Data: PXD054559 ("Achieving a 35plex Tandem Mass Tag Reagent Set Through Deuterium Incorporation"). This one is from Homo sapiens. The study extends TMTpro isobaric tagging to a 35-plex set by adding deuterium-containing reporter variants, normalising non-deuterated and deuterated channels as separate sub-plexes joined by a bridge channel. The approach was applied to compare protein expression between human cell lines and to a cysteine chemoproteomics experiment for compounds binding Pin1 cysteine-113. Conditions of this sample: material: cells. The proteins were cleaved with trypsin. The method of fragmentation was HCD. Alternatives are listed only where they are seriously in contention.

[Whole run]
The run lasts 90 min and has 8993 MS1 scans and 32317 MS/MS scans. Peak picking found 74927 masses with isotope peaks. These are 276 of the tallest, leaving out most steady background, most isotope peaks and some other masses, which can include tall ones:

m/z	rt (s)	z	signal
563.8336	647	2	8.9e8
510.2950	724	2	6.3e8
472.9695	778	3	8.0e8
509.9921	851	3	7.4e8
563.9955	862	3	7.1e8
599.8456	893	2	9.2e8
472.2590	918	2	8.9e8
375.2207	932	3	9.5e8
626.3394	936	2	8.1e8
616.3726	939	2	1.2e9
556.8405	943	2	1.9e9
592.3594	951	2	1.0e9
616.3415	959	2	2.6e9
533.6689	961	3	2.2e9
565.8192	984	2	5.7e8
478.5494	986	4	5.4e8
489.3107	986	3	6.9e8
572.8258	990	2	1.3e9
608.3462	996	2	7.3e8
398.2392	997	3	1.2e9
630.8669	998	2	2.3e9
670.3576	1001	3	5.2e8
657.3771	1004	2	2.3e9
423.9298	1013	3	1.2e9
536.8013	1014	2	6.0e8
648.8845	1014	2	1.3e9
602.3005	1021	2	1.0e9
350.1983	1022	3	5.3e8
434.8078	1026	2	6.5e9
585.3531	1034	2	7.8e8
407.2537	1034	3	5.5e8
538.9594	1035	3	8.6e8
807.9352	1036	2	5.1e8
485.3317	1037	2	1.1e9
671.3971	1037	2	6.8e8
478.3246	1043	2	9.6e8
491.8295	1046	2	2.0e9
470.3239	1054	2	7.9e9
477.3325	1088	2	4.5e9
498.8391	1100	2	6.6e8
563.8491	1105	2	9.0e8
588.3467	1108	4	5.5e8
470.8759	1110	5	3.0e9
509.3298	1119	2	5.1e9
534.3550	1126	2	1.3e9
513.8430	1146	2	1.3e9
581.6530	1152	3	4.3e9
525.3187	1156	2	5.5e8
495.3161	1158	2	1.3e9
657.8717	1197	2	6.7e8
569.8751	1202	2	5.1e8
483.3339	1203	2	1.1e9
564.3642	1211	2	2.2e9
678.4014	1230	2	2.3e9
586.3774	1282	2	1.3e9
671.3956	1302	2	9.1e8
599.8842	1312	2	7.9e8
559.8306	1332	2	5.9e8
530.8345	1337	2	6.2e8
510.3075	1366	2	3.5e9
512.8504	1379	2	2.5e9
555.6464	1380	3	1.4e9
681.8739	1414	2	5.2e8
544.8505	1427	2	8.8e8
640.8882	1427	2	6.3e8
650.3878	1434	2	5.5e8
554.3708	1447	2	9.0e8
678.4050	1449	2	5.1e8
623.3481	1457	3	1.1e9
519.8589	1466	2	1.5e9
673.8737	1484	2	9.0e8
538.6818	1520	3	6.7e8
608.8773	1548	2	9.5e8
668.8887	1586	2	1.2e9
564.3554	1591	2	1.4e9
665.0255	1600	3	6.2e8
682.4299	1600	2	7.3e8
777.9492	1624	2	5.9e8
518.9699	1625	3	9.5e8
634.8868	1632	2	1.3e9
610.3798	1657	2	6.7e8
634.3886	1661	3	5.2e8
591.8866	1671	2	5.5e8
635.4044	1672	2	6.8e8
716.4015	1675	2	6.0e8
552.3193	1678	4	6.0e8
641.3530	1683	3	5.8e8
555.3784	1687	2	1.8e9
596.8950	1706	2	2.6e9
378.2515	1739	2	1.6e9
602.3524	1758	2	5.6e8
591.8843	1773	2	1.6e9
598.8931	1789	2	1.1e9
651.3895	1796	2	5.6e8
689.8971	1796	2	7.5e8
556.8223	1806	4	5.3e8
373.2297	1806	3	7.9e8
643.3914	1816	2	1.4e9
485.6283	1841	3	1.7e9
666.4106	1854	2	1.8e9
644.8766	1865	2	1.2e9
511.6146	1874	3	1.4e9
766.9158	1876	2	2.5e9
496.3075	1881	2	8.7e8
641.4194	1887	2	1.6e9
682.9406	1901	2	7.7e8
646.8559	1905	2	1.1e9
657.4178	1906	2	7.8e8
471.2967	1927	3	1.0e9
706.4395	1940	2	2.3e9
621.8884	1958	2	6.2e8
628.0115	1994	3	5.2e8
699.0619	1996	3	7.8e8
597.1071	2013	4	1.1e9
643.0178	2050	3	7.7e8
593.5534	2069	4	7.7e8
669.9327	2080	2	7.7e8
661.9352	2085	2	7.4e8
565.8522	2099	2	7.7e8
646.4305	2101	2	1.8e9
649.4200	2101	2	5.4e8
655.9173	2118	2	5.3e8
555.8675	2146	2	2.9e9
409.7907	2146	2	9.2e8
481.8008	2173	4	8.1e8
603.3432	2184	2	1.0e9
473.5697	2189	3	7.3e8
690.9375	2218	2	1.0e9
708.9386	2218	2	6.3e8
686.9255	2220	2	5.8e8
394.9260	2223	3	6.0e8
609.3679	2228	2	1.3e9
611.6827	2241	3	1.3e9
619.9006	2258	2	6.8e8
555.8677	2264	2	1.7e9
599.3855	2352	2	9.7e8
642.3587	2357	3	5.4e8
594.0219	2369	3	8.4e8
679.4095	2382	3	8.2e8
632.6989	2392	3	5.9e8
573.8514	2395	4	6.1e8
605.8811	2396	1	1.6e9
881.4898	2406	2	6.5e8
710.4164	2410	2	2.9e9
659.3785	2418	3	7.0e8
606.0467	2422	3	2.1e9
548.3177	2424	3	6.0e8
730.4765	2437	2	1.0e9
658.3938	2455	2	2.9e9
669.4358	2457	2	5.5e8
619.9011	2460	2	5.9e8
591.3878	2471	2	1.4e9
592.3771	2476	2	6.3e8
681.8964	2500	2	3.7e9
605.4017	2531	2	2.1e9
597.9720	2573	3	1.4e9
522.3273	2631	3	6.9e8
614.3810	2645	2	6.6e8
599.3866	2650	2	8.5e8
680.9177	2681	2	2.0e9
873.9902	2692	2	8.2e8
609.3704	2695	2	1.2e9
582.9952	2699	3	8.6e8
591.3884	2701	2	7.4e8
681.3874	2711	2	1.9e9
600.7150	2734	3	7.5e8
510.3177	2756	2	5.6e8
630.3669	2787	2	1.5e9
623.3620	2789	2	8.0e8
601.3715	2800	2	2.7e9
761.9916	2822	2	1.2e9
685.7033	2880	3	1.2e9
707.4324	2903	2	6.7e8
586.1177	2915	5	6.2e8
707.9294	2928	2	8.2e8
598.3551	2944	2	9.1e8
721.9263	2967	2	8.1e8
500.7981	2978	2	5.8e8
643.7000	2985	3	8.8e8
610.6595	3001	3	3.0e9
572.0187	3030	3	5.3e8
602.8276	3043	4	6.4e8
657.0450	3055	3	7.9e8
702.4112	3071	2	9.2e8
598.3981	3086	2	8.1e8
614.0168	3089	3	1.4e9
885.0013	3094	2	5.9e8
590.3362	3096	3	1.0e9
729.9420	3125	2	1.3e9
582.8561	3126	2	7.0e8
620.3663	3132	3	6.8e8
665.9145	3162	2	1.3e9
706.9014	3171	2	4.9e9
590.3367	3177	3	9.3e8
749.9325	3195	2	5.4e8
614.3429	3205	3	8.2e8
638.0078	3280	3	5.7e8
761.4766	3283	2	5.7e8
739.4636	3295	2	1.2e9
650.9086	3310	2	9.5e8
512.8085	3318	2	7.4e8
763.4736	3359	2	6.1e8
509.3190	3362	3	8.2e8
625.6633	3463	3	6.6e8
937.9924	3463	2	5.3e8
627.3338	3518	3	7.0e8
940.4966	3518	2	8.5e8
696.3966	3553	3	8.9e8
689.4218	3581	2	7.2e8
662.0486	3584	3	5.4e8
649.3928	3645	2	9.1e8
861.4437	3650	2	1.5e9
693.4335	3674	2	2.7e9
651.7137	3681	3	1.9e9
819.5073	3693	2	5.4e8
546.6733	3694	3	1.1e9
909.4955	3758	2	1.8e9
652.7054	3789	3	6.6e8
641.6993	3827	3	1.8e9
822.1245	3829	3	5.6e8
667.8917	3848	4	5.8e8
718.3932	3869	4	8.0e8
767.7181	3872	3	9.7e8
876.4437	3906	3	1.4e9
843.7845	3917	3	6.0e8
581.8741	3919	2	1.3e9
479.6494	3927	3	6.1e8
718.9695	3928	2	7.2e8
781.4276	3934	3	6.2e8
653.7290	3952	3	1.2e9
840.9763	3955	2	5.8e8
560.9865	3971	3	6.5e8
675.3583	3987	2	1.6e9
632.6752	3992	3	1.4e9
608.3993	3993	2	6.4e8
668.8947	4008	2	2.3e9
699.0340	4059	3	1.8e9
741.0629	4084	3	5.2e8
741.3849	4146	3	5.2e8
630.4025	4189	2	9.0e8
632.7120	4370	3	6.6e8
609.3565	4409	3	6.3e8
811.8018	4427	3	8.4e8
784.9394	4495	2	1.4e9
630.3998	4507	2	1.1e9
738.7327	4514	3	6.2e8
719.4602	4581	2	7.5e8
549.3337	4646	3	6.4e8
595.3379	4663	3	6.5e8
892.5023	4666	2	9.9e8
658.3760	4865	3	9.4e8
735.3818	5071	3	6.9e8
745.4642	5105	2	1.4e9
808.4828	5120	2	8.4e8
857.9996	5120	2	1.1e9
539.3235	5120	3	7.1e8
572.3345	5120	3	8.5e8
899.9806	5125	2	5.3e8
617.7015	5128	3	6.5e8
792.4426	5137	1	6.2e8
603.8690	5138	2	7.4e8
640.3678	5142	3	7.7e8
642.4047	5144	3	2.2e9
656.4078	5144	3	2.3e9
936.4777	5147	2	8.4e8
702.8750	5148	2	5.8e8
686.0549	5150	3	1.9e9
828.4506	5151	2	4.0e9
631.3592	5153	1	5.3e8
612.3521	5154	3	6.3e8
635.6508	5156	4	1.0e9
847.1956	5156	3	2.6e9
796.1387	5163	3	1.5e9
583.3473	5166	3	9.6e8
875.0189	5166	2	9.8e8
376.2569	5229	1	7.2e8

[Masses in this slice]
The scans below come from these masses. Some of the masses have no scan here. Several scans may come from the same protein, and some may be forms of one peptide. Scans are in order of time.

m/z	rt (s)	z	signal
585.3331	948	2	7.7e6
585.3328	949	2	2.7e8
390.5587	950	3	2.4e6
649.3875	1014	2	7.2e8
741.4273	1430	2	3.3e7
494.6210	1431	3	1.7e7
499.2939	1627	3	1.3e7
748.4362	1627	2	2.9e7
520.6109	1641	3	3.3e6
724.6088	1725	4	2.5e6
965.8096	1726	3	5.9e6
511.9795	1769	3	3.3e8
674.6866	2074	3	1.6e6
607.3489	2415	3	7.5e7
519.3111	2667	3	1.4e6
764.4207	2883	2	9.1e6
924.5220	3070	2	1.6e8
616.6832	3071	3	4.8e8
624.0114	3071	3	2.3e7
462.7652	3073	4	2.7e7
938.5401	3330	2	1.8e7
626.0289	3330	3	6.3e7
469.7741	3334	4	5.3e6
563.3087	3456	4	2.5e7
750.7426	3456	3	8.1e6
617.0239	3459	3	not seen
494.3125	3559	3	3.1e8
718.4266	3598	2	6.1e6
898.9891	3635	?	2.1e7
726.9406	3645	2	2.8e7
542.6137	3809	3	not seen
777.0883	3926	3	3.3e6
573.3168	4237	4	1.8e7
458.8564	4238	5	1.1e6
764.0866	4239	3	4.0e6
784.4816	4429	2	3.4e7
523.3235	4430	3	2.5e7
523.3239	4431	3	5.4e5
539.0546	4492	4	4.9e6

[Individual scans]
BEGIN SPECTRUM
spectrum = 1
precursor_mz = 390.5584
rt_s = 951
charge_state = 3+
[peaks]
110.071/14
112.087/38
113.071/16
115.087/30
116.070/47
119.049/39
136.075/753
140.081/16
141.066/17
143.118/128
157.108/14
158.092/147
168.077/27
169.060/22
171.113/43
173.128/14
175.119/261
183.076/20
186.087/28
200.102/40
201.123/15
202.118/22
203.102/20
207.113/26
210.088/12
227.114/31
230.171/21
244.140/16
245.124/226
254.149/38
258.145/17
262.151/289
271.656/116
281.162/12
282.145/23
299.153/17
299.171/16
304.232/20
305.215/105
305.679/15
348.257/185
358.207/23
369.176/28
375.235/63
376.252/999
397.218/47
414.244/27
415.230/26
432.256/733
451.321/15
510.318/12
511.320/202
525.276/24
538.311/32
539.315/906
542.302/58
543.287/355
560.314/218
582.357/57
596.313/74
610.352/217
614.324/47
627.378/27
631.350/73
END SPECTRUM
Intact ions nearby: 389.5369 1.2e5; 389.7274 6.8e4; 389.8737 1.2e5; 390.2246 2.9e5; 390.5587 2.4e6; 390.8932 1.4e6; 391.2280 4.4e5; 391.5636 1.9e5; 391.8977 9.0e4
Likeliest peptide: [TMTpro]-AYAQGISR
Estimated confidence: 99%
Fragment matches: 112.09 (imm(R-NH3)) | 136.08 (imm(Y)) | 143.12 (int. GI-CO) | 157.11 (y1-H2O) | 158.09 (y1-NH3) | 171.11 (int. GI) | 173.13 (int. IS-CO) | 175.12 (y1) | 186.09 (int. QG) | 200.10 (int. AQ) | 201.12 (int. IS) | 244.14 (y2-H2O) | 245.12 (y2-NH3) | 258.15 (int. GIS) | 262.15 (y2) | 271.66 (y5-H2O++) | 299.17 (int. QGI) | 305.22 (intact tag) | 348.26 (a1) | 358.21 (y3-NH3) | 375.24 (y3) | 376.25 (b1) | 414.24 (y4-H2O) | 415.23 (y4-NH3) | 432.26 (y4) | 511.32 (a2) | 539.32 (b2) | 542.30 (y5-H2O) | 543.29 (y5-NH3) | 560.31 (y5) | 582.36 (a3) | 610.35 (b3) | 614.32 (y6-NH3) | 631.35 (y6)

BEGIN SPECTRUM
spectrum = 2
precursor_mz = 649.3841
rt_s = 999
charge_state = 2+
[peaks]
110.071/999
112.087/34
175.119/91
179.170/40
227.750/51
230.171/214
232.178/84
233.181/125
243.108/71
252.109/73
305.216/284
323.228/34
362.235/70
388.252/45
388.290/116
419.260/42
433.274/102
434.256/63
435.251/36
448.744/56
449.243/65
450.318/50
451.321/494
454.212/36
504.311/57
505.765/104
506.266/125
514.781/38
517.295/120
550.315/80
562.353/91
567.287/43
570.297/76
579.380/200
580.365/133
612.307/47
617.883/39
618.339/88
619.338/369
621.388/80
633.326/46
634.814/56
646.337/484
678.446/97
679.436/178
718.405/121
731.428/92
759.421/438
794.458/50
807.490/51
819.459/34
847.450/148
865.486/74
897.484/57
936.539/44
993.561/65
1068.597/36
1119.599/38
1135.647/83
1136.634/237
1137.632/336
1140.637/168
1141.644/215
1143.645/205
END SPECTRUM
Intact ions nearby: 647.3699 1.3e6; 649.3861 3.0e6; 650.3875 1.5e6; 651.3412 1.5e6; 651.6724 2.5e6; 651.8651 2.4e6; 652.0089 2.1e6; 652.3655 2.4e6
Likeliest peptide: [TMTpro]-GAADVEK[TMTpro]
Estimated confidence: 99%
Fragment matches: 305.22 (intact tag) | 362.24 (b1) | 433.27 (b2) | 451.32 (y1) | 504.31 (b3) | 562.35 (y2-H2O) | 580.37 (y2) | 619.34 (b4) | 679.44 (y3) | 718.41 (b5) | 794.46 (y4) | 819.46 (a6) | 847.45 (b6) | 865.49 (y5) | 936.54 (y6)

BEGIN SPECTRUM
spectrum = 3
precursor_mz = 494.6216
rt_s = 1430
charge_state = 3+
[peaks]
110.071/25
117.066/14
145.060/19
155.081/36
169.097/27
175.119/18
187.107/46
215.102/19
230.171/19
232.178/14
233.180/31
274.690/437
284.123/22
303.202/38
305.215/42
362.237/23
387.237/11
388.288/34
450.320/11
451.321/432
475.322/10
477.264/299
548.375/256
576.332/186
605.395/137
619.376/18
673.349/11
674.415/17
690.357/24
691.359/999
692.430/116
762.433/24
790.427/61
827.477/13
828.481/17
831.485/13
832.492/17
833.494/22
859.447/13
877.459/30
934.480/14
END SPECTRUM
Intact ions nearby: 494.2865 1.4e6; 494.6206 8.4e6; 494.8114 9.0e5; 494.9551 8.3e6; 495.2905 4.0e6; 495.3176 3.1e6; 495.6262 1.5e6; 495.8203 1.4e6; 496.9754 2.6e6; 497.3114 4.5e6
Likeliest peptide: [TMTpro]-GDVDVSGPK[TMTpro]
Estimated confidence: 99%
Fragment matches: 117.07 (int. SG-CO) | 145.06 (int. SG) | 155.08 (int. GP) | 169.10 (int. VS-H2O) | 187.11 (int. VS) | 215.10 (int. DV) | 274.69 (y2++) | 303.20 (y3++) | 305.22 (intact tag) | 362.24 (b1) | 451.32 (y1) | 477.26 (b2) | 548.38 (y2) | 576.33 (b3) | 605.40 (y3) | 673.35 (b4-H2O) | 674.42 (y4-H2O) | 691.36 (b4) | 692.43 (y4) | 762.43 (a5) | 790.43 (b5) | 859.45 (b6-H2O) | 877.46 (b6) | 934.48 (b7)

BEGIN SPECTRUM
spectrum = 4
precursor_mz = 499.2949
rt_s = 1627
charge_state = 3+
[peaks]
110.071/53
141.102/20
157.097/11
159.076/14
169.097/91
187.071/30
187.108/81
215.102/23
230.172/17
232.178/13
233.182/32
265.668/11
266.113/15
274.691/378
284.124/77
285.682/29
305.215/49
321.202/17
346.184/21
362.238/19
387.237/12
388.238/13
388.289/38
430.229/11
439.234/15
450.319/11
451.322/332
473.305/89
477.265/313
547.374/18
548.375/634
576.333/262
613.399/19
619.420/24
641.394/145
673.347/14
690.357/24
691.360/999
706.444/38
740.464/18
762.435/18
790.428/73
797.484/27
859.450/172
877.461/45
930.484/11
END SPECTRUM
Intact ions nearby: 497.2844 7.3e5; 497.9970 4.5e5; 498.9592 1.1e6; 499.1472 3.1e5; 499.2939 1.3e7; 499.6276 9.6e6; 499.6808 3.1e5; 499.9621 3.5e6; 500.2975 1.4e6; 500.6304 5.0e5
Likeliest peptide: [TMTpro]-GDVDVSAPK[TMTpro]
Estimated confidence: 90%
Fragment matches: 141.10 (int. AP-CO) | 159.08 (int. SA) | 169.10 (int. AP) | 187.11 (int. VS) | 215.10 (int. DV) | 274.69 (y2++) | 305.22 (intact tag) | 362.24 (b1) | 451.32 (y1) | 477.27 (b2) | 548.38 (y2) | 576.33 (b3) | 673.35 (b4-H2O) | 691.36 (b4) | 706.44 (y4) | 762.44 (a5) | 790.43 (b5) | 859.45 (b6-H2O) | 877.46 (b6) | 930.48 (b7-H2O)

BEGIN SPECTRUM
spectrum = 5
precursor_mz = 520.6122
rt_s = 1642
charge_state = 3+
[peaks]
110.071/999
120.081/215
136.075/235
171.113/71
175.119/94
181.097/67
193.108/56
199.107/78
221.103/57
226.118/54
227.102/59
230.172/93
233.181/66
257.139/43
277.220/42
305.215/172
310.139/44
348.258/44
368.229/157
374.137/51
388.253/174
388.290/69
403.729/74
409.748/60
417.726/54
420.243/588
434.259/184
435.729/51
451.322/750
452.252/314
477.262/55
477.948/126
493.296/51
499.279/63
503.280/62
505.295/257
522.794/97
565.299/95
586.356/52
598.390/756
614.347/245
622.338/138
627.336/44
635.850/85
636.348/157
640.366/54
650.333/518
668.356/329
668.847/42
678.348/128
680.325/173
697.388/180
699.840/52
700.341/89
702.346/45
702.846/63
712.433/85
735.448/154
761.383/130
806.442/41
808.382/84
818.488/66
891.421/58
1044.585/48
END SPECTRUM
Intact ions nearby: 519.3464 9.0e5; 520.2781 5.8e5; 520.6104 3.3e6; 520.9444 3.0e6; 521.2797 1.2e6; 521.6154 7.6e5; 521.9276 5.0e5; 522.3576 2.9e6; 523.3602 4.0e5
Likeliest peptide: [TMTpro]-M[Oxidation]PEM[Oxidation]HFK[TMTpro]
Estimated confidence: 99%
Fragment matches: 110.07 (imm(H)) | 120.08 (imm(F)) | 305.22 (intact tag) | 368.23 (y3++) | 374.14 (int. PEM[Oxidation]) | 451.32 (y1) | 452.25 (b1) | 499.28 (precursor-CH4SO+++) | 598.39 (y2) | 614.35 (b3-CH4SO) | 678.35 (b3) | 735.45 (y3) | 761.38 (b4-CH4SO) | 818.49 (y4-CH4SO) | 1044.59 (y6-CH4SO)

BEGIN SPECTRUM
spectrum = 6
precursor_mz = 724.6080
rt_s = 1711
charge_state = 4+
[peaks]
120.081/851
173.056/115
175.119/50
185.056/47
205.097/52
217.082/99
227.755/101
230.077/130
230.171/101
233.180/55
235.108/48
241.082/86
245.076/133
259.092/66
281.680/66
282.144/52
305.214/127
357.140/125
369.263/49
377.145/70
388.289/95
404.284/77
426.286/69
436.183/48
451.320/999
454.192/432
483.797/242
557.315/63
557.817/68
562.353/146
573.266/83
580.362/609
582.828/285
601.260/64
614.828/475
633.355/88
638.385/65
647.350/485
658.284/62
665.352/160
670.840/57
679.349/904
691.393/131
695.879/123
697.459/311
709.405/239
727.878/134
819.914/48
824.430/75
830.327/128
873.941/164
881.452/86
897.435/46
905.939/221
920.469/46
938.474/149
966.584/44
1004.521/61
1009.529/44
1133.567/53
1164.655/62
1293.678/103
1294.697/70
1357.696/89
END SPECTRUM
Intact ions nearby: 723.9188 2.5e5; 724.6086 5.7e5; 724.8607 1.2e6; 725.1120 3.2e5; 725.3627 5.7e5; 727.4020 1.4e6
Likeliest peptide: [TMTpro]-K[TMTpro]NDM[Oxidation]DEPPSGDFGGDEEK[TMTpro]
Estimated confidence: 99%
Fragment matches: 120.08 (imm(F)) | 173.06 (int. GD) | 205.10 (int. FG) | 217.08 (int. DE-CO) | 230.08 (int. ND) | 241.08 (int. EE-H2O) | 245.08 (int. DE) | 259.09 (int. EE) | 281.68 (y2-H2O++) | 282.14 (int. PPS) | 305.21 (intact tag) | 357.14 (int. PSGD) | 369.26 (b1++) | 377.15 (int. GDFG) | 426.29 (b2++) | 451.32 (y1) | 454.19 (int. PPSGD) | 483.80 (b3++) | 557.32 (b4++) | 557.82 (b4++ isotope) | 562.35 (y2-H2O) | 580.36 (y2) | 601.26 (int. PPSGDF) | 614.83 (b5++) | 670.84 (b6-NH3++) | 679.35 (b6++) | 691.39 (y3-H2O) | 709.41 (y3) | 727.88 (b7++) | 819.91 (b9++) | 824.43 (y4) | 881.45 (y5) | 897.44 (b11-NH3++) | 905.94 (b11++) | 920.47 (y6-H2O) | 938.47 (y6) | 966.58 (b3) | 1164.66 (b5-CH4SO) | 1357.70 (b6)

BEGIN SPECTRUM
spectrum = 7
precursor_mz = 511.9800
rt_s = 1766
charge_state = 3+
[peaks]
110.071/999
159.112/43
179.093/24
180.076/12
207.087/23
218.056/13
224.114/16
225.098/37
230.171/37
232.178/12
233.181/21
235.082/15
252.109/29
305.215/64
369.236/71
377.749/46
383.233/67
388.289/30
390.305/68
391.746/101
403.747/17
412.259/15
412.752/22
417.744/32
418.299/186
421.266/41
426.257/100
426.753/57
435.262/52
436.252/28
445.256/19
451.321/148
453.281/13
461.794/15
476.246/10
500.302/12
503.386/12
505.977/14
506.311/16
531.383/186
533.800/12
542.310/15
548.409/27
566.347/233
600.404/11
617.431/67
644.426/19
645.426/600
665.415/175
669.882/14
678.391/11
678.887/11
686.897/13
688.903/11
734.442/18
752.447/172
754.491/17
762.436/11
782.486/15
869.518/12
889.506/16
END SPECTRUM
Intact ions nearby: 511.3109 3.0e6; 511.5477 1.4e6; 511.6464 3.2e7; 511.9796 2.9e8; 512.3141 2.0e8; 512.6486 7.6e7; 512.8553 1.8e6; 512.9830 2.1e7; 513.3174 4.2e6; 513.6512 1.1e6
Likeliest peptide: [TMTpro]-ILNHSVDK[TMTpro]
Estimated confidence: 65%
Alternative assignments: [TMTpro]-IINHSVDK[TMTpro] (35%)
Fragment matches (first sequence): 110.07 (imm(H)) | 207.09 (int. HS-H2O) | 224.11 (int. NH-CO) | 225.10 (int. HS) | 252.11 (int. NH) | 305.22 (intact tag) | 383.23 (b4-NH3++) | 390.31 (a1) | 391.75 (b4++) | 418.30 (b1) | 426.26 (b5-H2O++) | 426.75 (b5-NH3++) | 435.26 (b5++) | 436.25 (y5-H2O++) | 445.26 (y5++) | 451.32 (y1) | 503.39 (a2) | 505.98 (precursor-H2O+++) | 506.31 (precursor-H2O+++ isotope) | 531.38 (b2) | 533.80 (b7-NH3++) | 542.31 (b7++) | 566.35 (y2) | 617.43 (a3) | 645.43 (b3) | 665.42 (y3) | 734.44 (y4-H2O) | 752.45 (y4) | 754.49 (a4) | 782.49 (b4) | 869.52 (b5) | 889.51 (y5)

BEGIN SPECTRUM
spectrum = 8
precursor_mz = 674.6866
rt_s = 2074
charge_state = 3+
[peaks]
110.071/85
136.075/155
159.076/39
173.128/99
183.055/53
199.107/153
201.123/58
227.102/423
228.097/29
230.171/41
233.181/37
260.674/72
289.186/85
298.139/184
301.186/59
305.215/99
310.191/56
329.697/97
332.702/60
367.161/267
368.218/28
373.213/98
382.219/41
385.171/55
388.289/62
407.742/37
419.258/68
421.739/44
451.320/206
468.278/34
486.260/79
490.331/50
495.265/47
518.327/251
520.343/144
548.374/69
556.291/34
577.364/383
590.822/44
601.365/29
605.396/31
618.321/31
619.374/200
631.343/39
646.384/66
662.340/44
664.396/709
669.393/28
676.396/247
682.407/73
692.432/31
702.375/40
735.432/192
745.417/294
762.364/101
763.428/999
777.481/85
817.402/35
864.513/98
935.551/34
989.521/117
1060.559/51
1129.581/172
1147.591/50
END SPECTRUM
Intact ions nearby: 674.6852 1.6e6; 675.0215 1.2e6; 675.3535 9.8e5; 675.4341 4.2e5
Likeliest peptide: [TMTpro]-GGVTGSPEASISGS[Phospho]K[TMTpro]
Estimated confidence: 99%
Fragment matches: 159.08 (int. TG) | 173.13 (int. VT-CO) | 199.11 (int. PE-CO) | 201.12 (int. VT) | 227.10 (int. PE) | 260.67 (y2-H3PO4++) | 289.19 (y3-H3PO4++) | 298.14 (int. PEA) | 305.22 (intact tag) | 332.70 (y4-H3PO4++) | 385.17 (int. SPEA) | 419.26 (b2) | 451.32 (y1) | 468.28 (y7-H3PO4++) | 490.33 (a3) | 518.33 (b3) | 520.34 (y2-H3PO4) | 577.36 (y3-H3PO4) | 601.37 (b4-H2O) | 618.32 (y2) | 619.37 (b4) | 664.40 (y4-H3PO4) | 676.40 (b5) | 735.43 (a6) | 745.42 (b6-H2O) | 763.43 (b6) | 777.48 (y5-H3PO4) | 864.51 (y6-H3PO4) | 935.55 (y7-H3PO4) | 989.52 (b8) | 1060.56 (b9) | 1129.58 (b10-H2O) | 1147.59 (b10)

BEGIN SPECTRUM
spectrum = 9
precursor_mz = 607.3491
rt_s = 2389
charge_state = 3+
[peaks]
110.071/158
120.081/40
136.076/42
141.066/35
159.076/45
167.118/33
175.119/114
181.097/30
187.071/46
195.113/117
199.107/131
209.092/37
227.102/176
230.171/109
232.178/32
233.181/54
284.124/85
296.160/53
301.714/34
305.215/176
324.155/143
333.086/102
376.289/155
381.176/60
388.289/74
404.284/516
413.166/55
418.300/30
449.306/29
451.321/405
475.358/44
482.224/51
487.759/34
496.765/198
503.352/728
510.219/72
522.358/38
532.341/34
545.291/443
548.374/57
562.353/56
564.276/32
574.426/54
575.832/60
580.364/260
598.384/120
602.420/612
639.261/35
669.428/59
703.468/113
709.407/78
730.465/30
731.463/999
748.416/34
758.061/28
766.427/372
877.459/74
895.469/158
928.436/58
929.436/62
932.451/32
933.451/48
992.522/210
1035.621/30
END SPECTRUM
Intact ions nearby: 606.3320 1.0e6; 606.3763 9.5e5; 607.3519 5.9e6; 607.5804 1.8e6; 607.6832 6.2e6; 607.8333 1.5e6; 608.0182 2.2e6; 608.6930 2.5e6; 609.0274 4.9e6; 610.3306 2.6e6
Likeliest peptide: [TMTpro]-VVVEPPEGEEK[TMTpro]
Estimated confidence: 99%
Fragment matches: 159.08 (int. EG-CO) | 167.12 (int. PP-CO) | 187.07 (int. EG) | 195.11 (int. PP) | 199.11 (int. EP-CO) | 209.09 (int. EP-H2O) | 227.10 (int. EP) | 284.12 (int. PEG) | 305.22 (intact tag) | 324.16 (int. EPP) | 376.29 (a1) | 381.18 (int. PPEG) | 404.28 (b1) | 413.17 (int. PEGE) | 451.32 (y1) | 475.36 (a2) | 487.76 (y6-H2O++) | 496.77 (y6++) | 503.35 (b2) | 510.22 (int. PPEGE) | 545.29 (y7++) | 562.35 (y2-H2O) | 574.43 (a3) | 580.36 (y2) | 602.42 (b3) | 639.26 (int. PPEGEE) | 703.47 (a4) | 709.41 (y3) | 731.46 (b4) | 748.42 (y4-H2O) | 766.43 (y4) | 877.46 (y5-H2O) | 895.47 (y5) | 992.52 (y6)

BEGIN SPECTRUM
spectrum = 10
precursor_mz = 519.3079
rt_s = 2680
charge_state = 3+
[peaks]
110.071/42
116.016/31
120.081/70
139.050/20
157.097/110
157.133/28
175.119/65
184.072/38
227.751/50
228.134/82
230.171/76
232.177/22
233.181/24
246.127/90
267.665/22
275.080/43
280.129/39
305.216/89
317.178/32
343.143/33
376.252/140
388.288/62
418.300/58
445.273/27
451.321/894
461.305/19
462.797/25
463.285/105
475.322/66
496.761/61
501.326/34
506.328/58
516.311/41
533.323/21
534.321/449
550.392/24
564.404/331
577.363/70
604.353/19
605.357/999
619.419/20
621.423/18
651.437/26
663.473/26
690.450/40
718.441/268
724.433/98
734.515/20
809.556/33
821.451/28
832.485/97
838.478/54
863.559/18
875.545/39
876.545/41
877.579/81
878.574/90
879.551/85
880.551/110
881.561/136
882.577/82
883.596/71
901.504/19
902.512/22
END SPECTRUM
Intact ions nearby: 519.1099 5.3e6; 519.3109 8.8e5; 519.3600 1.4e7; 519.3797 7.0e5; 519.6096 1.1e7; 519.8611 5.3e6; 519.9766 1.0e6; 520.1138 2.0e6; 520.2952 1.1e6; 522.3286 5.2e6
Likeliest peptide: [TMTpro]-ASAALNC[Carbamidomethyl]LK[TMTpro]
Estimated confidence: 99%
Fragment matches: 228.13 (int. LN) | 275.08 (int. NC[Carbamidomethyl]) | 305.22 (intact tag) | 376.25 (b1) | 445.27 (b2-H2O) | 451.32 (y1) | 463.29 (b2) | 506.33 (a3) | 516.31 (b3-H2O) | 534.32 (b3) | 564.40 (y2) | 577.36 (a4) | 605.36 (b4) | 690.45 (a5) | 718.44 (b5) | 724.43 (y3) | 821.45 (y4-NH3) | 832.49 (b6) | 838.48 (y4)

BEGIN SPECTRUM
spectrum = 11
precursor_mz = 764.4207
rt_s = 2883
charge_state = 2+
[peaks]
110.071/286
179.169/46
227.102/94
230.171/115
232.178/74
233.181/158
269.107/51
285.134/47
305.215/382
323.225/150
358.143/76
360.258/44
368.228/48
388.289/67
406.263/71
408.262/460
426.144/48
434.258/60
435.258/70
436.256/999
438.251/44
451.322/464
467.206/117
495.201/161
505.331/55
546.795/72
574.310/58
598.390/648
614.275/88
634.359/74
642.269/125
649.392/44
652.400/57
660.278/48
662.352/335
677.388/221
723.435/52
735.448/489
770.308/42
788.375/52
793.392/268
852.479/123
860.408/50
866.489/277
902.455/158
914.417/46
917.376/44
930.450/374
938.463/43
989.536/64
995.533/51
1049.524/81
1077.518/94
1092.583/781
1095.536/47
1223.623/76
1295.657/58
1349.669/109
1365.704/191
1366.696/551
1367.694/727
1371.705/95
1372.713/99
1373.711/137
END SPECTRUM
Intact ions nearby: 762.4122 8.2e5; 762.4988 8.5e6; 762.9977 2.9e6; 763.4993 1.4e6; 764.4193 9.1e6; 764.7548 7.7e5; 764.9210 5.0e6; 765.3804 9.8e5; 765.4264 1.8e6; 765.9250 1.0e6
Relative to scan 5, the neutral mass is about 31.99 Da lighter. Recurring here: scan 5's y1, y2 and y3.
Likeliest peptide: [TMTpro]-MPEMHFK[TMTpro]
Estimated confidence: 99%
Fragment matches: 110.07 (imm(H)) | 227.10 (int. PE) | 269.11 (int. MH) | 285.13 (int. HF) | 305.22 (intact tag) | 358.14 (int. PEM) | 408.26 (a1) | 436.26 (b1) | 451.32 (y1) | 495.20 (int. PEMH) | 546.80 (y6++) | 598.39 (y2) | 634.36 (a3) | 642.27 (int. PEMHF) | 662.35 (b3) | 735.45 (y3) | 793.39 (b4) | 866.49 (y4) | 902.46 (a5) | 930.45 (b5) | 995.53 (y5) | 1049.52 (a6) | 1077.52 (b6) | 1092.58 (y6)

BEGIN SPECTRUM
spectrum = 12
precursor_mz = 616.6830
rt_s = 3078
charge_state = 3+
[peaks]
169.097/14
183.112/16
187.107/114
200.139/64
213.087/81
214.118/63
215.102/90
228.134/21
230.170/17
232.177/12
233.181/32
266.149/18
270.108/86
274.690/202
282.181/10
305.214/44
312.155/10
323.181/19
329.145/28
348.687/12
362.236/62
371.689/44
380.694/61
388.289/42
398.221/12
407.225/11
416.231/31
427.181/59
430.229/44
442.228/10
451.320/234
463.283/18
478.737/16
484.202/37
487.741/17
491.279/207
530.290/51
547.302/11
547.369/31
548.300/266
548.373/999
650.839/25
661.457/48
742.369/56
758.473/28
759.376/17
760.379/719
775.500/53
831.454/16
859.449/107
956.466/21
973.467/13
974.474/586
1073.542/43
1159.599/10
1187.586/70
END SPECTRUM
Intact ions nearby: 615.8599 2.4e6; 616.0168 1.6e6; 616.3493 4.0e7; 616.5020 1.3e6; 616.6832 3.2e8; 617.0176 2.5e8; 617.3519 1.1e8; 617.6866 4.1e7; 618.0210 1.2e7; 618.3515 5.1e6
Likeliest peptide: [TMTpro]-GEGPDVDVNLPK[TMTpro]
Estimated confidence: 99%
Fragment matches: 187.11 (int. DV-CO) | 200.14 (int. NL-CO) | 213.09 (int. PD) | 214.12 (int. VN) | 215.10 (int. DV) | 228.13 (int. NL) | 270.11 (int. GPD) | 274.69 (y2++) | 305.21 (intact tag) | 312.16 (int. PDV) | 329.15 (int. DVN) | 362.24 (b1) | 427.18 (int. PDVD) | 442.23 (int. DVNL) | 451.32 (y1) | 463.28 (a2) | 491.28 (b2) | 530.29 (b3-H2O) | 548.30 (b3) | 548.37 (y2) | 661.46 (y3) | 742.37 (b5-H2O) | 758.47 (y4-NH3) | 760.38 (b5) | 775.50 (y4) | 831.45 (a6) | 859.45 (b6) | 956.47 (b7-H2O) | 974.47 (b7) | 1073.54 (b8) | 1159.60 (a9) | 1187.59 (b9)

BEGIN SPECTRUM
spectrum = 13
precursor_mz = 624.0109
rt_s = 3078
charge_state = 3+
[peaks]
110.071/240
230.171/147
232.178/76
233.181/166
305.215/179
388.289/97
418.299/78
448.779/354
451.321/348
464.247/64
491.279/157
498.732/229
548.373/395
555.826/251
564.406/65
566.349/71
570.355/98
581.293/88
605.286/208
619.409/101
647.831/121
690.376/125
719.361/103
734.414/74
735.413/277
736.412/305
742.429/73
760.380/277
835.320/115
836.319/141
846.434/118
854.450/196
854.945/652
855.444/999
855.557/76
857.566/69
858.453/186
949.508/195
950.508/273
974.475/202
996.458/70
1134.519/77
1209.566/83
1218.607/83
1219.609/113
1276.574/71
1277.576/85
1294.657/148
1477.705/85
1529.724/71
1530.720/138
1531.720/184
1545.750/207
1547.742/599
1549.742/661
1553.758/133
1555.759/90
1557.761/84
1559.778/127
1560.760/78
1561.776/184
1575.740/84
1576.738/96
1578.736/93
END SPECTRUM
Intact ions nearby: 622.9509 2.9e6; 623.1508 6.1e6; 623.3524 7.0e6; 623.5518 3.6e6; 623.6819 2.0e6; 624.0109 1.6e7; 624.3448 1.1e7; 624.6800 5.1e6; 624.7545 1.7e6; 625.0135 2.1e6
Likeliest peptide: no confident match

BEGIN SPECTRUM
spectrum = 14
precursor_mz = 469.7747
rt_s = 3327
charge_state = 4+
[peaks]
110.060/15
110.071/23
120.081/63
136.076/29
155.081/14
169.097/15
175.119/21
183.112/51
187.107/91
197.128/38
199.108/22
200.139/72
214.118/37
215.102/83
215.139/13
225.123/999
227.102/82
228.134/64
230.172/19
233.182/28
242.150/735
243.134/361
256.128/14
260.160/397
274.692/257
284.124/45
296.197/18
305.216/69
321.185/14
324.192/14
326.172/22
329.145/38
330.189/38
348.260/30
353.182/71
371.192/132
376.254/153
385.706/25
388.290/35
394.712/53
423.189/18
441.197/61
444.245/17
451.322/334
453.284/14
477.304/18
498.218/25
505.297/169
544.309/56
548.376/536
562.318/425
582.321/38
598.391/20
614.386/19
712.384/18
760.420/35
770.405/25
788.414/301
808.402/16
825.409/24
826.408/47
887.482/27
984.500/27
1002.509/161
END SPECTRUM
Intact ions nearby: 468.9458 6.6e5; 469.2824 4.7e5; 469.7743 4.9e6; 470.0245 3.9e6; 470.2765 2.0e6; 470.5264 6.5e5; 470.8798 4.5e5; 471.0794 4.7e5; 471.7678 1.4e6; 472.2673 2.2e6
Likeliest peptide: [TMTpro]-AEGPEVDVNLPK[TMTpro]
Estimated confidence: 99%
Fragment matches: 274.69 (y2++) | 284.12 (int. EGP) | 305.22 (intact tag) | 326.17 (int. PEV) | 329.15 (int. DVN) | 348.26 (a1) | 376.25 (b1) | 441.20 (int. PEVD) | 451.32 (y1) | 477.30 (a2) | 505.30 (b2) | 544.31 (b3-H2O) | 548.38 (y2) | 562.32 (b3) | 760.42 (a5) | 770.41 (b5-H2O) | 788.41 (b5) | 887.48 (b6) | 984.50 (b7-H2O) | 1002.51 (b7)

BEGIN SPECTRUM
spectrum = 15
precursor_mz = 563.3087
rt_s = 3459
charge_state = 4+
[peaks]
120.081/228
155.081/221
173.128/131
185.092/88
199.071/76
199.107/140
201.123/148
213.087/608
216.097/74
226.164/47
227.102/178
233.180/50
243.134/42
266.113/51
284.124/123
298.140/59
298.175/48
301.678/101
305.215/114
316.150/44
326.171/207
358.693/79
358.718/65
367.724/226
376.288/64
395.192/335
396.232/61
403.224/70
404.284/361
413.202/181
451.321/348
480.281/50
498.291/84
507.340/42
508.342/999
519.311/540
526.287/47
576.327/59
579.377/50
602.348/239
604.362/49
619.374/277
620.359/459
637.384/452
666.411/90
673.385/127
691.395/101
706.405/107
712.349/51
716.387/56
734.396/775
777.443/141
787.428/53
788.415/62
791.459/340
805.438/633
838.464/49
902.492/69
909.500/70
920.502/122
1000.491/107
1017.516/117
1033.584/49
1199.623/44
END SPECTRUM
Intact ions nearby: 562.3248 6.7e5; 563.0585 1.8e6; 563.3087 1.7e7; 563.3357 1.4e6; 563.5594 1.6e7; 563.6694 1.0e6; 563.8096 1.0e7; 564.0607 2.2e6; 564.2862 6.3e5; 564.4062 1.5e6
Likeliest peptide: [TMTpro]-VDTNAPDLSLEGPEGK[TMTpro]
Estimated confidence: 99%
Fragment matches: 155.08 (int. GP) | 173.13 (int. LS-CO) | 185.09 (int. PD-CO) | 199.11 (int. PE-CO) | 201.12 (int. LS) | 213.09 (int. PD) | 216.10 (int. TN) | 226.16 (y1++) | 227.10 (int. PE) | 243.13 (int. LE) | 284.12 (int. APD) | 298.14 (int. DLS-H2O) | 305.22 (intact tag) | 316.15 (int. DLS) | 326.17 (int. PDL) | 358.72 (y4-H2O++) | 367.72 (y4++) | 376.29 (a1) | 396.23 (y5++) | 404.28 (b1) | 413.20 (int. PDLS) | 451.32 (y1) | 508.34 (y2) | 519.31 (b2) | 526.29 (int. PDLSL) | 602.35 (b3-H2O) | 619.37 (y3-H2O) | 620.36 (b3) | 637.38 (y3) | 706.41 (a4) | 716.39 (b4-H2O) | 734.40 (b4) | 777.44 (a5) | 787.43 (b5-H2O) | 788.42 (b5-NH3) | 791.46 (y5) | 805.44 (b5) | 902.49 (b6) | 920.50 (y6) | 1000.49 (b7-NH3) | 1017.52 (b7) | 1033.58 (y7) | 1199.62 (b9-H2O)

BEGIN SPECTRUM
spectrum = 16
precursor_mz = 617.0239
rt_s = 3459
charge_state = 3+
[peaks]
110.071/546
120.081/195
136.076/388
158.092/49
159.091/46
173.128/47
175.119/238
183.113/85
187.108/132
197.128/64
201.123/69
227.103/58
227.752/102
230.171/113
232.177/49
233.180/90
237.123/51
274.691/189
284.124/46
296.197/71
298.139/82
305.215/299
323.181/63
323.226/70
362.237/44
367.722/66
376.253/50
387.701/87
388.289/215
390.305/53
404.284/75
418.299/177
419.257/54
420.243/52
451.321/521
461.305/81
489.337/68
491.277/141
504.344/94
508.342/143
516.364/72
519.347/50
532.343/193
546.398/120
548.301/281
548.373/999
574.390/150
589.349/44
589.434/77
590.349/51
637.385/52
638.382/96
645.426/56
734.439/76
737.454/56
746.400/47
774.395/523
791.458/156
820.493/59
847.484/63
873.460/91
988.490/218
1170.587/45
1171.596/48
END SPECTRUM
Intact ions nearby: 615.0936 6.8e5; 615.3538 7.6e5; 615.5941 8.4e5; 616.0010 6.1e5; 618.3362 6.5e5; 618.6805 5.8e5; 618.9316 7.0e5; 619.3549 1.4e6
Likeliest peptide: [TMTpro]-GEGPEVDVTLPK[TMTpro]
Estimated confidence: 99%
Fragment matches: 274.69 (y2++) | 284.12 (int. EGP) | 305.22 (intact tag) | 362.24 (b1) | 451.32 (y1) | 491.28 (b2) | 548.30 (b3) | 548.37 (y2) | 746.40 (a5) | 774.40 (b5) | 873.46 (b6) | 988.49 (b7) | 1170.59 (b9-H2O) | 1171.60 (b9-H2O isotope)

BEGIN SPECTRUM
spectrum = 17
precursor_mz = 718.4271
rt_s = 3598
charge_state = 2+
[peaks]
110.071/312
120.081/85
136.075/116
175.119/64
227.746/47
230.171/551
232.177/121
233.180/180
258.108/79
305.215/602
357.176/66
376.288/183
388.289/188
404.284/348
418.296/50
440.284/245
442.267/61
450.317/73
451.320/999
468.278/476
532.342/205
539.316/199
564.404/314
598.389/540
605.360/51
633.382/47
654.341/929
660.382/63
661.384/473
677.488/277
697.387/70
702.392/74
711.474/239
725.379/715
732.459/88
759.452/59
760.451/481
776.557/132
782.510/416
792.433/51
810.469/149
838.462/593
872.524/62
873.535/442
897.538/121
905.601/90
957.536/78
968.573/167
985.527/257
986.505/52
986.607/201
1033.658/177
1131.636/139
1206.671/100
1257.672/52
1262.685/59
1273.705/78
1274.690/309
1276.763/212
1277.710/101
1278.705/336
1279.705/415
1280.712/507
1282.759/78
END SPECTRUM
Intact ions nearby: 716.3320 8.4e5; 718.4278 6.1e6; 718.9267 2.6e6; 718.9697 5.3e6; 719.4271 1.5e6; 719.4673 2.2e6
Likeliest peptide: [TMTpro]-YADALFK[TMTpro]
Estimated confidence: 99%
Fragment matches: 120.08 (imm(F)) | 136.08 (imm(Y)) | 258.11 (int. ADA) | 305.22 (intact tag) | 440.28 (a1) | 451.32 (y1) | 468.28 (b1) | 539.32 (b2) | 598.39 (y2) | 654.34 (b3) | 697.39 (a4) | 711.47 (y3) | 725.38 (b4) | 782.51 (y4) | 810.47 (a5) | 838.46 (b5) | 897.54 (y5) | 957.54 (a6) | 968.57 (y6) | 985.53 (b6)

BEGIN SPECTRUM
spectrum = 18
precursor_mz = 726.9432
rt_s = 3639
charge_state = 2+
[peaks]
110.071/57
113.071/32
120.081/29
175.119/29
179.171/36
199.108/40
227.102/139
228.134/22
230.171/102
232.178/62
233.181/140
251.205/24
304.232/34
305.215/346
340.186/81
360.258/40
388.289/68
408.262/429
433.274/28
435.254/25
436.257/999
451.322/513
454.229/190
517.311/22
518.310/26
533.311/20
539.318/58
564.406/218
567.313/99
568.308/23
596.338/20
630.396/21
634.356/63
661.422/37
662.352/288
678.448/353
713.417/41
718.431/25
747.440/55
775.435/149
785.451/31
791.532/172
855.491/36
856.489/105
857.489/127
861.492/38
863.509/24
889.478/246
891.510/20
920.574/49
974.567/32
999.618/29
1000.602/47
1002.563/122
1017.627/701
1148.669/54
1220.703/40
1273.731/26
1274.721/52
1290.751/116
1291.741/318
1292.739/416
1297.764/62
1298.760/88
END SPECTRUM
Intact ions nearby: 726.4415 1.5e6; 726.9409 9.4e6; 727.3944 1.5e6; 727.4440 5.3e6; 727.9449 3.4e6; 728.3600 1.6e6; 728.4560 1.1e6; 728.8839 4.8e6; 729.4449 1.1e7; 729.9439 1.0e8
Likeliest peptide: [TMTpro]-MPEINIK[TMTpro]
Estimated confidence: 99%
Fragment matches: 199.11 (int. PE-CO) | 227.10 (int. PE) | 228.13 (int. IN) | 305.22 (intact tag) | 340.19 (int. PEI) | 408.26 (a1) | 436.26 (b1) | 451.32 (y1) | 454.23 (int. PEIN) | 533.31 (b2) | 564.41 (y2) | 567.31 (int. PEINI) | 634.36 (a3) | 661.42 (y3-NH3) | 662.35 (b3) | 678.45 (y3) | 718.43 (precursor-NH3++) | 747.44 (a4) | 775.44 (b4) | 791.53 (y4) | 889.48 (b5) | 920.57 (y5) | 974.57 (a6) | 999.62 (y6-H2O) | 1000.60 (y6-NH3) | 1002.56 (b6) | 1017.63 (y6)

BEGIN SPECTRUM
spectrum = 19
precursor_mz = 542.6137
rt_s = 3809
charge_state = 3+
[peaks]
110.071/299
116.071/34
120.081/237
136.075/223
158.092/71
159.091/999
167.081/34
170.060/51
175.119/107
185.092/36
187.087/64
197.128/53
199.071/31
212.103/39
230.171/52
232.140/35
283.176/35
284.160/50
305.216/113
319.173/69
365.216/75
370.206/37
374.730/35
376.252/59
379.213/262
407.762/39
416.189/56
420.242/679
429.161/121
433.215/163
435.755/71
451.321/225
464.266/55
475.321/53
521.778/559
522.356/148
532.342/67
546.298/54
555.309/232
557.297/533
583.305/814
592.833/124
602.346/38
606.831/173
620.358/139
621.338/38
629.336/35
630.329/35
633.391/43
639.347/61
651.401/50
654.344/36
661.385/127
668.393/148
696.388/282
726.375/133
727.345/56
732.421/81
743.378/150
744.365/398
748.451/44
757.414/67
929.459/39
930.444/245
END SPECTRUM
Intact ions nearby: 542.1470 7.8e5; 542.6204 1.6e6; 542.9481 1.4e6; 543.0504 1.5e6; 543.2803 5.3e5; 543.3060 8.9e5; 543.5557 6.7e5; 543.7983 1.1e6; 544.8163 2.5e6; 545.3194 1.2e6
Likeliest peptide: not identified

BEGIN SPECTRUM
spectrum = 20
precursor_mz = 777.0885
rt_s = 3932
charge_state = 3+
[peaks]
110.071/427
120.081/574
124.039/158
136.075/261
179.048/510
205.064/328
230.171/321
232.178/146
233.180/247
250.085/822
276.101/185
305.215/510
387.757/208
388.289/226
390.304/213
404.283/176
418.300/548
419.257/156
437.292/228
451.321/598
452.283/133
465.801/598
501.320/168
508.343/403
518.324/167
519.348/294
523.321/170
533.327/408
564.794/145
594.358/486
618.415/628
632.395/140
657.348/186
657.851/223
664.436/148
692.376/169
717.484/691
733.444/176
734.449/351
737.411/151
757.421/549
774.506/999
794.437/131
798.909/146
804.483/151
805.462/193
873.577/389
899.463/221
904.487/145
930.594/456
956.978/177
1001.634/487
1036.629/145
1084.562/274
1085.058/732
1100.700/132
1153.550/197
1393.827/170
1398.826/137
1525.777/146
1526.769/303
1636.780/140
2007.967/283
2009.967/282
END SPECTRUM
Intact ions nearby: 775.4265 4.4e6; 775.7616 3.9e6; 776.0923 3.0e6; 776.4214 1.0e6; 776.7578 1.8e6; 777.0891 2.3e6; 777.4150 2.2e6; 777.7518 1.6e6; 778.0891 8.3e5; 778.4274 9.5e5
Likeliest peptide: [TMTpro]-IDVTAPDVSIEEPEGK[TMTpro] plus a sodium ion in place of a proton (+21.982 Da), site not determined
Estimated confidence: 90%
Fragment matches: 305.22 (intact tag) | 390.30 (a1) | 418.30 (b1) | 451.32 (y1) | 508.34 (y2) | 533.33 (b2) | 632.40 (b3) | 657.35 (y9++) | 657.85 (y9++ isotope) | 733.44 (b4) | 798.91 (y12++) | 804.48 (b5) | 1525.78 (y11)

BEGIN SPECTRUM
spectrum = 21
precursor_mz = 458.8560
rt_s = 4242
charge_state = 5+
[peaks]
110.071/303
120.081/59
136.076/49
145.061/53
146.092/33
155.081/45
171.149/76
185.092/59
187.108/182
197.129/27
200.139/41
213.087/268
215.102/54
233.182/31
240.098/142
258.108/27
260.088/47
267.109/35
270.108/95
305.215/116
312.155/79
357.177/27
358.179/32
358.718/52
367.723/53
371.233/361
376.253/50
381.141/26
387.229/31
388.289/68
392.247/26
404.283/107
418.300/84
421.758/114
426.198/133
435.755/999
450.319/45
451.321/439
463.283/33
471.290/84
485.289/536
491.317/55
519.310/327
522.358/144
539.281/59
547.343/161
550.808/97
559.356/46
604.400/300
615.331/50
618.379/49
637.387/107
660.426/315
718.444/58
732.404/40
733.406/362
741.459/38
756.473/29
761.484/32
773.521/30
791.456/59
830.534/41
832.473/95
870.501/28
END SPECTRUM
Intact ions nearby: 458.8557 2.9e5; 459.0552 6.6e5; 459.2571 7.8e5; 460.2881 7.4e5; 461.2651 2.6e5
Likeliest peptide: [TMTpro]-VDVDVPDVNIEGPDAK[TMTpro]
Estimated confidence: 99%
Fragment matches: 270.11 (int. GPD) | 305.22 (intact tag) | 312.16 (int. DVP) | 357.18 (int. NIE) | 358.72 (y4-H2O++) | 367.72 (y4++) | 387.23 (y5-H2O++) | 404.28 (b1) | 426.20 (int. PDVN) | 451.32 (y1) | 491.32 (a2) | 519.31 (b2) | 522.36 (y2) | 539.28 (int. PDVNI) | 618.38 (b3) | 637.39 (y3) | 733.41 (b4) | 791.46 (y5) | 832.47 (b5)

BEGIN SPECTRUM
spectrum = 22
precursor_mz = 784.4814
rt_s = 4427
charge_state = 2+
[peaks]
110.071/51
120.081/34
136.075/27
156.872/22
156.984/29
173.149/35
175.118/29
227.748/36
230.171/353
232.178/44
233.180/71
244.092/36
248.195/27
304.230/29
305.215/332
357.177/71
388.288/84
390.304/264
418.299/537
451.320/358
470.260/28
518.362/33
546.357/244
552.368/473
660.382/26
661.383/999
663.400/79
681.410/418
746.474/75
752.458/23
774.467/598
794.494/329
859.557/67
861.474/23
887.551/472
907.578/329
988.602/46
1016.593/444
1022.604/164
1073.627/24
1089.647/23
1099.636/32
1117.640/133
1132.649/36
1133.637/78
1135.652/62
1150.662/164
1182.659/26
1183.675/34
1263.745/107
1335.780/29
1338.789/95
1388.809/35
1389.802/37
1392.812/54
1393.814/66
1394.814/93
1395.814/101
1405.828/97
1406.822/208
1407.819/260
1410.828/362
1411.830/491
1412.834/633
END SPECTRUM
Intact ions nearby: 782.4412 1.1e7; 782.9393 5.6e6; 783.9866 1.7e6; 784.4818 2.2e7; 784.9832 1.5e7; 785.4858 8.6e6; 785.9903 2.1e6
Likeliest peptide: [TMTpro]-LQDLLETK[TMTpro]
Estimated confidence: 99%
Fragment matches: 244.09 (int. QD) | 305.22 (intact tag) | 357.18 (int. QDL) | 390.30 (a1) | 418.30 (b1) | 451.32 (y1) | 470.26 (int. QDLL) | 518.36 (a2) | 546.36 (b2) | 552.37 (y2) | 661.38 (b3) | 663.40 (y3-H2O) | 681.41 (y3) | 746.47 (a4) | 774.47 (b4) | 794.49 (y4) | 859.56 (a5) | 887.55 (b5) | 907.58 (y5) | 988.60 (a6) | 1016.59 (b6) | 1022.60 (y6) | 1089.65 (a7) | 1099.64 (b7-H2O) | 1117.64 (b7) | 1132.65 (y7-H2O) | 1133.64 (y7-NH3) | 1150.66 (y7)

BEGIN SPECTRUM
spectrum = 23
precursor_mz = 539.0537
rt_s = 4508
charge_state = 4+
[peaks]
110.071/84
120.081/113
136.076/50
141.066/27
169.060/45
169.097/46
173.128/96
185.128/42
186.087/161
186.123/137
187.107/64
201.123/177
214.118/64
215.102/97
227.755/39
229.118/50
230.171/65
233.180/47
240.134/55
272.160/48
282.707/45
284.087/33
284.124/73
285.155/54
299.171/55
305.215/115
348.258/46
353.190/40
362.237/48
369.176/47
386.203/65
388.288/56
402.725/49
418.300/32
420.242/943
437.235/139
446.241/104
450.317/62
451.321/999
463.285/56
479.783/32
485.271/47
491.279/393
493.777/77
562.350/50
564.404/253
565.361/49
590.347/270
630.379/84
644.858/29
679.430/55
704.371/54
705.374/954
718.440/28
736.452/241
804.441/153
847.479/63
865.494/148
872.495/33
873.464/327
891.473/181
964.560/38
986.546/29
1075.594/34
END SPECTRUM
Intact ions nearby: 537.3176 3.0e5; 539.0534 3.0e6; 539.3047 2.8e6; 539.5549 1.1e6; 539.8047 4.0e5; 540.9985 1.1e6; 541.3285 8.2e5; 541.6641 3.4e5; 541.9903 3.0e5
Likeliest peptide: [TMTpro]-GEVDVSLANVEGDLK[TMTpro]
Estimated confidence: 99%
Fragment matches: 169.10 (int. VS-H2O) | 173.13 (int. SL-CO) | 185.13 (int. LA) | 186.09 (int. AN) | 186.12 (int. NV-CO) | 187.11 (int. VS) | 201.12 (int. SL) | 214.12 (int. NV) | 215.10 (int. VD) | 229.12 (int. EV) | 272.16 (int. SLA) | 282.71 (y2++) | 285.16 (int. ANV) | 299.17 (int. LAN) | 305.22 (intact tag) | 362.24 (b1) | 386.20 (int. SLAN) | 451.32 (y1) | 463.29 (a2) | 491.28 (b2) | 562.35 (a3) | 564.40 (y2) | 590.35 (b3) | 679.43 (y3) | 705.37 (b4) | 718.44 (y4-H2O) | 736.45 (y4) | 804.44 (b5) | 847.48 (y5-H2O) | 865.49 (y5) | 873.46 (b6-H2O) | 891.47 (b6) | 964.56 (y6) | 986.55 (b7-H2O) | 1075.59 (b8)

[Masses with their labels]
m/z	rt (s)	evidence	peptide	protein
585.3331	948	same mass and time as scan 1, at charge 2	[TMTpro]-AYAQGISR	CS
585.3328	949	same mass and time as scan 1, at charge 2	[TMTpro]-AYAQGISR	CS
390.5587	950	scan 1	[TMTpro]-AYAQGISR	CS
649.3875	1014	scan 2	[TMTpro]-GAADVEK[TMTpro]	CHD4
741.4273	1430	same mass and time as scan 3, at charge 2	[TMTpro]-GDVDVSGPK[TMTpro]	AHNAK
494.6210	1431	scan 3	[TMTpro]-GDVDVSGPK[TMTpro]	AHNAK
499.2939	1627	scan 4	[TMTpro]-GDVDVSAPK[TMTpro]	AHNAK
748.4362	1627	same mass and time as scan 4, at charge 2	[TMTpro]-GDVDVSAPK[TMTpro]	AHNAK
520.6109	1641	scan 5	[TMTpro]-M[Oxidation]PEM[Oxidation]HFK[TMTpro]	AHNAK
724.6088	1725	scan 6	[TMTpro]-K[TMTpro]NDM[Oxidation]DEPPSGDFGGDEEK[TMTpro]	CHD4
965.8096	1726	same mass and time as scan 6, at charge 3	[TMTpro]-K[TMTpro]NDM[Oxidation]DEPPSGDFGGDEEK[TMTpro]	CHD4
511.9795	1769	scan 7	[TMTpro]-ILNHSVDK[TMTpro] (I or L uncertain)	CHD4 (or a close relative)
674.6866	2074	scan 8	[TMTpro]-GGVTGSPEASISGS[Phospho]K[TMTpro]	AHNAK
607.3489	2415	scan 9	[TMTpro]-VVVEPPEGEEK[TMTpro]	CHD4
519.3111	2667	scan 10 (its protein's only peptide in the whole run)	[TMTpro]-ASAALNC[Carbamidomethyl]LK[TMTpro]	RICTOR (rests on one peptide)
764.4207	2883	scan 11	[TMTpro]-MPEMHFK[TMTpro]	AHNAK
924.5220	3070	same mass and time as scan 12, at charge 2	[TMTpro]-GEGPDVDVNLPK[TMTpro]	AHNAK
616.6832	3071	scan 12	[TMTpro]-GEGPDVDVNLPK[TMTpro]	AHNAK
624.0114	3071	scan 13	unknown	-
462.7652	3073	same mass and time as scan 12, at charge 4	[TMTpro]-GEGPDVDVNLPK[TMTpro]	AHNAK
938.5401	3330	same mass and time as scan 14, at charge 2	[TMTpro]-AEGPEVDVNLPK[TMTpro]	AHNAK
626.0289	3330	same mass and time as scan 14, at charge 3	[TMTpro]-AEGPEVDVNLPK[TMTpro]	AHNAK
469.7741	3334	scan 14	[TMTpro]-AEGPEVDVNLPK[TMTpro]	AHNAK
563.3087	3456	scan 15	[TMTpro]-VDTNAPDLSLEGPEGK[TMTpro]	AHNAK
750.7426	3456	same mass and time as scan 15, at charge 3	[TMTpro]-VDTNAPDLSLEGPEGK[TMTpro]	AHNAK
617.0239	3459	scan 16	[TMTpro]-GEGPEVDVTLPK[TMTpro]	AHNAK
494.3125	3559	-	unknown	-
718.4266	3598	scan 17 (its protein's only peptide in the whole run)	[TMTpro]-YADALFK[TMTpro]	DEPDC7 (rests on one peptide)
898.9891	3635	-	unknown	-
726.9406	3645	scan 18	[TMTpro]-MPEINIK[TMTpro]	AHNAK
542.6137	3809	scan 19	unknown	-
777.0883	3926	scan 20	[TMTpro]-IDVTAPDVSIEEPEGK[TMTpro] and a sodium ion in place of a proton (+21.982 Da), position not fixed by the fragments	AHNAK
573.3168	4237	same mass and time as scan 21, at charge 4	[TMTpro]-VDVDVPDVNIEGPDAK[TMTpro]	AHNAK
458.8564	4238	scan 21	[TMTpro]-VDVDVPDVNIEGPDAK[TMTpro]	AHNAK
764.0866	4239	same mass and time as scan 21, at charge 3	[TMTpro]-VDVDVPDVNIEGPDAK[TMTpro]	AHNAK
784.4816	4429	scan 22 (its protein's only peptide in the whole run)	[TMTpro]-LQDLLETK[TMTpro]	CIP2A (rests on one peptide)
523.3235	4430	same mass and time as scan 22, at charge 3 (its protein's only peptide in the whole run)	[TMTpro]-LQDLLETK[TMTpro]	CIP2A (rests on one peptide)
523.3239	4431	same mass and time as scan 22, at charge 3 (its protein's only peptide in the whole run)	[TMTpro]-LQDLLETK[TMTpro]	CIP2A (rests on one peptide)
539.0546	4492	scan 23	[TMTpro]-GEVDVSLANVEGDLK[TMTpro]	AHNAK

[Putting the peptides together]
- Scans 2, 6, 7 and 9: 4 peptides of Chromodomain-helicase-DNA-binding protein 4 (CHD4, Q14839). These scans cover residues 577-594, 627-634, 1607-1617 and 1637-1643 of its 1912 residues. 1 of the peptides could also come from a close relative.
- Scans 3, 4, 5, 8, 11, 12, 14, 15, 16, 18, 20, 21 and 23: 12 peptides of Neuroblast differentiation-associated protein AHNAK (AHNAK, Q09666). These scans cover residues 764-775, 785-800, 1034-1049, 1185-1191, 2328-2336, 2781-2792, 3186-3201, 3235-3249, 3309-3317, 3617-3628, 4839-4845 and 5726-5740 of its 5890 residues.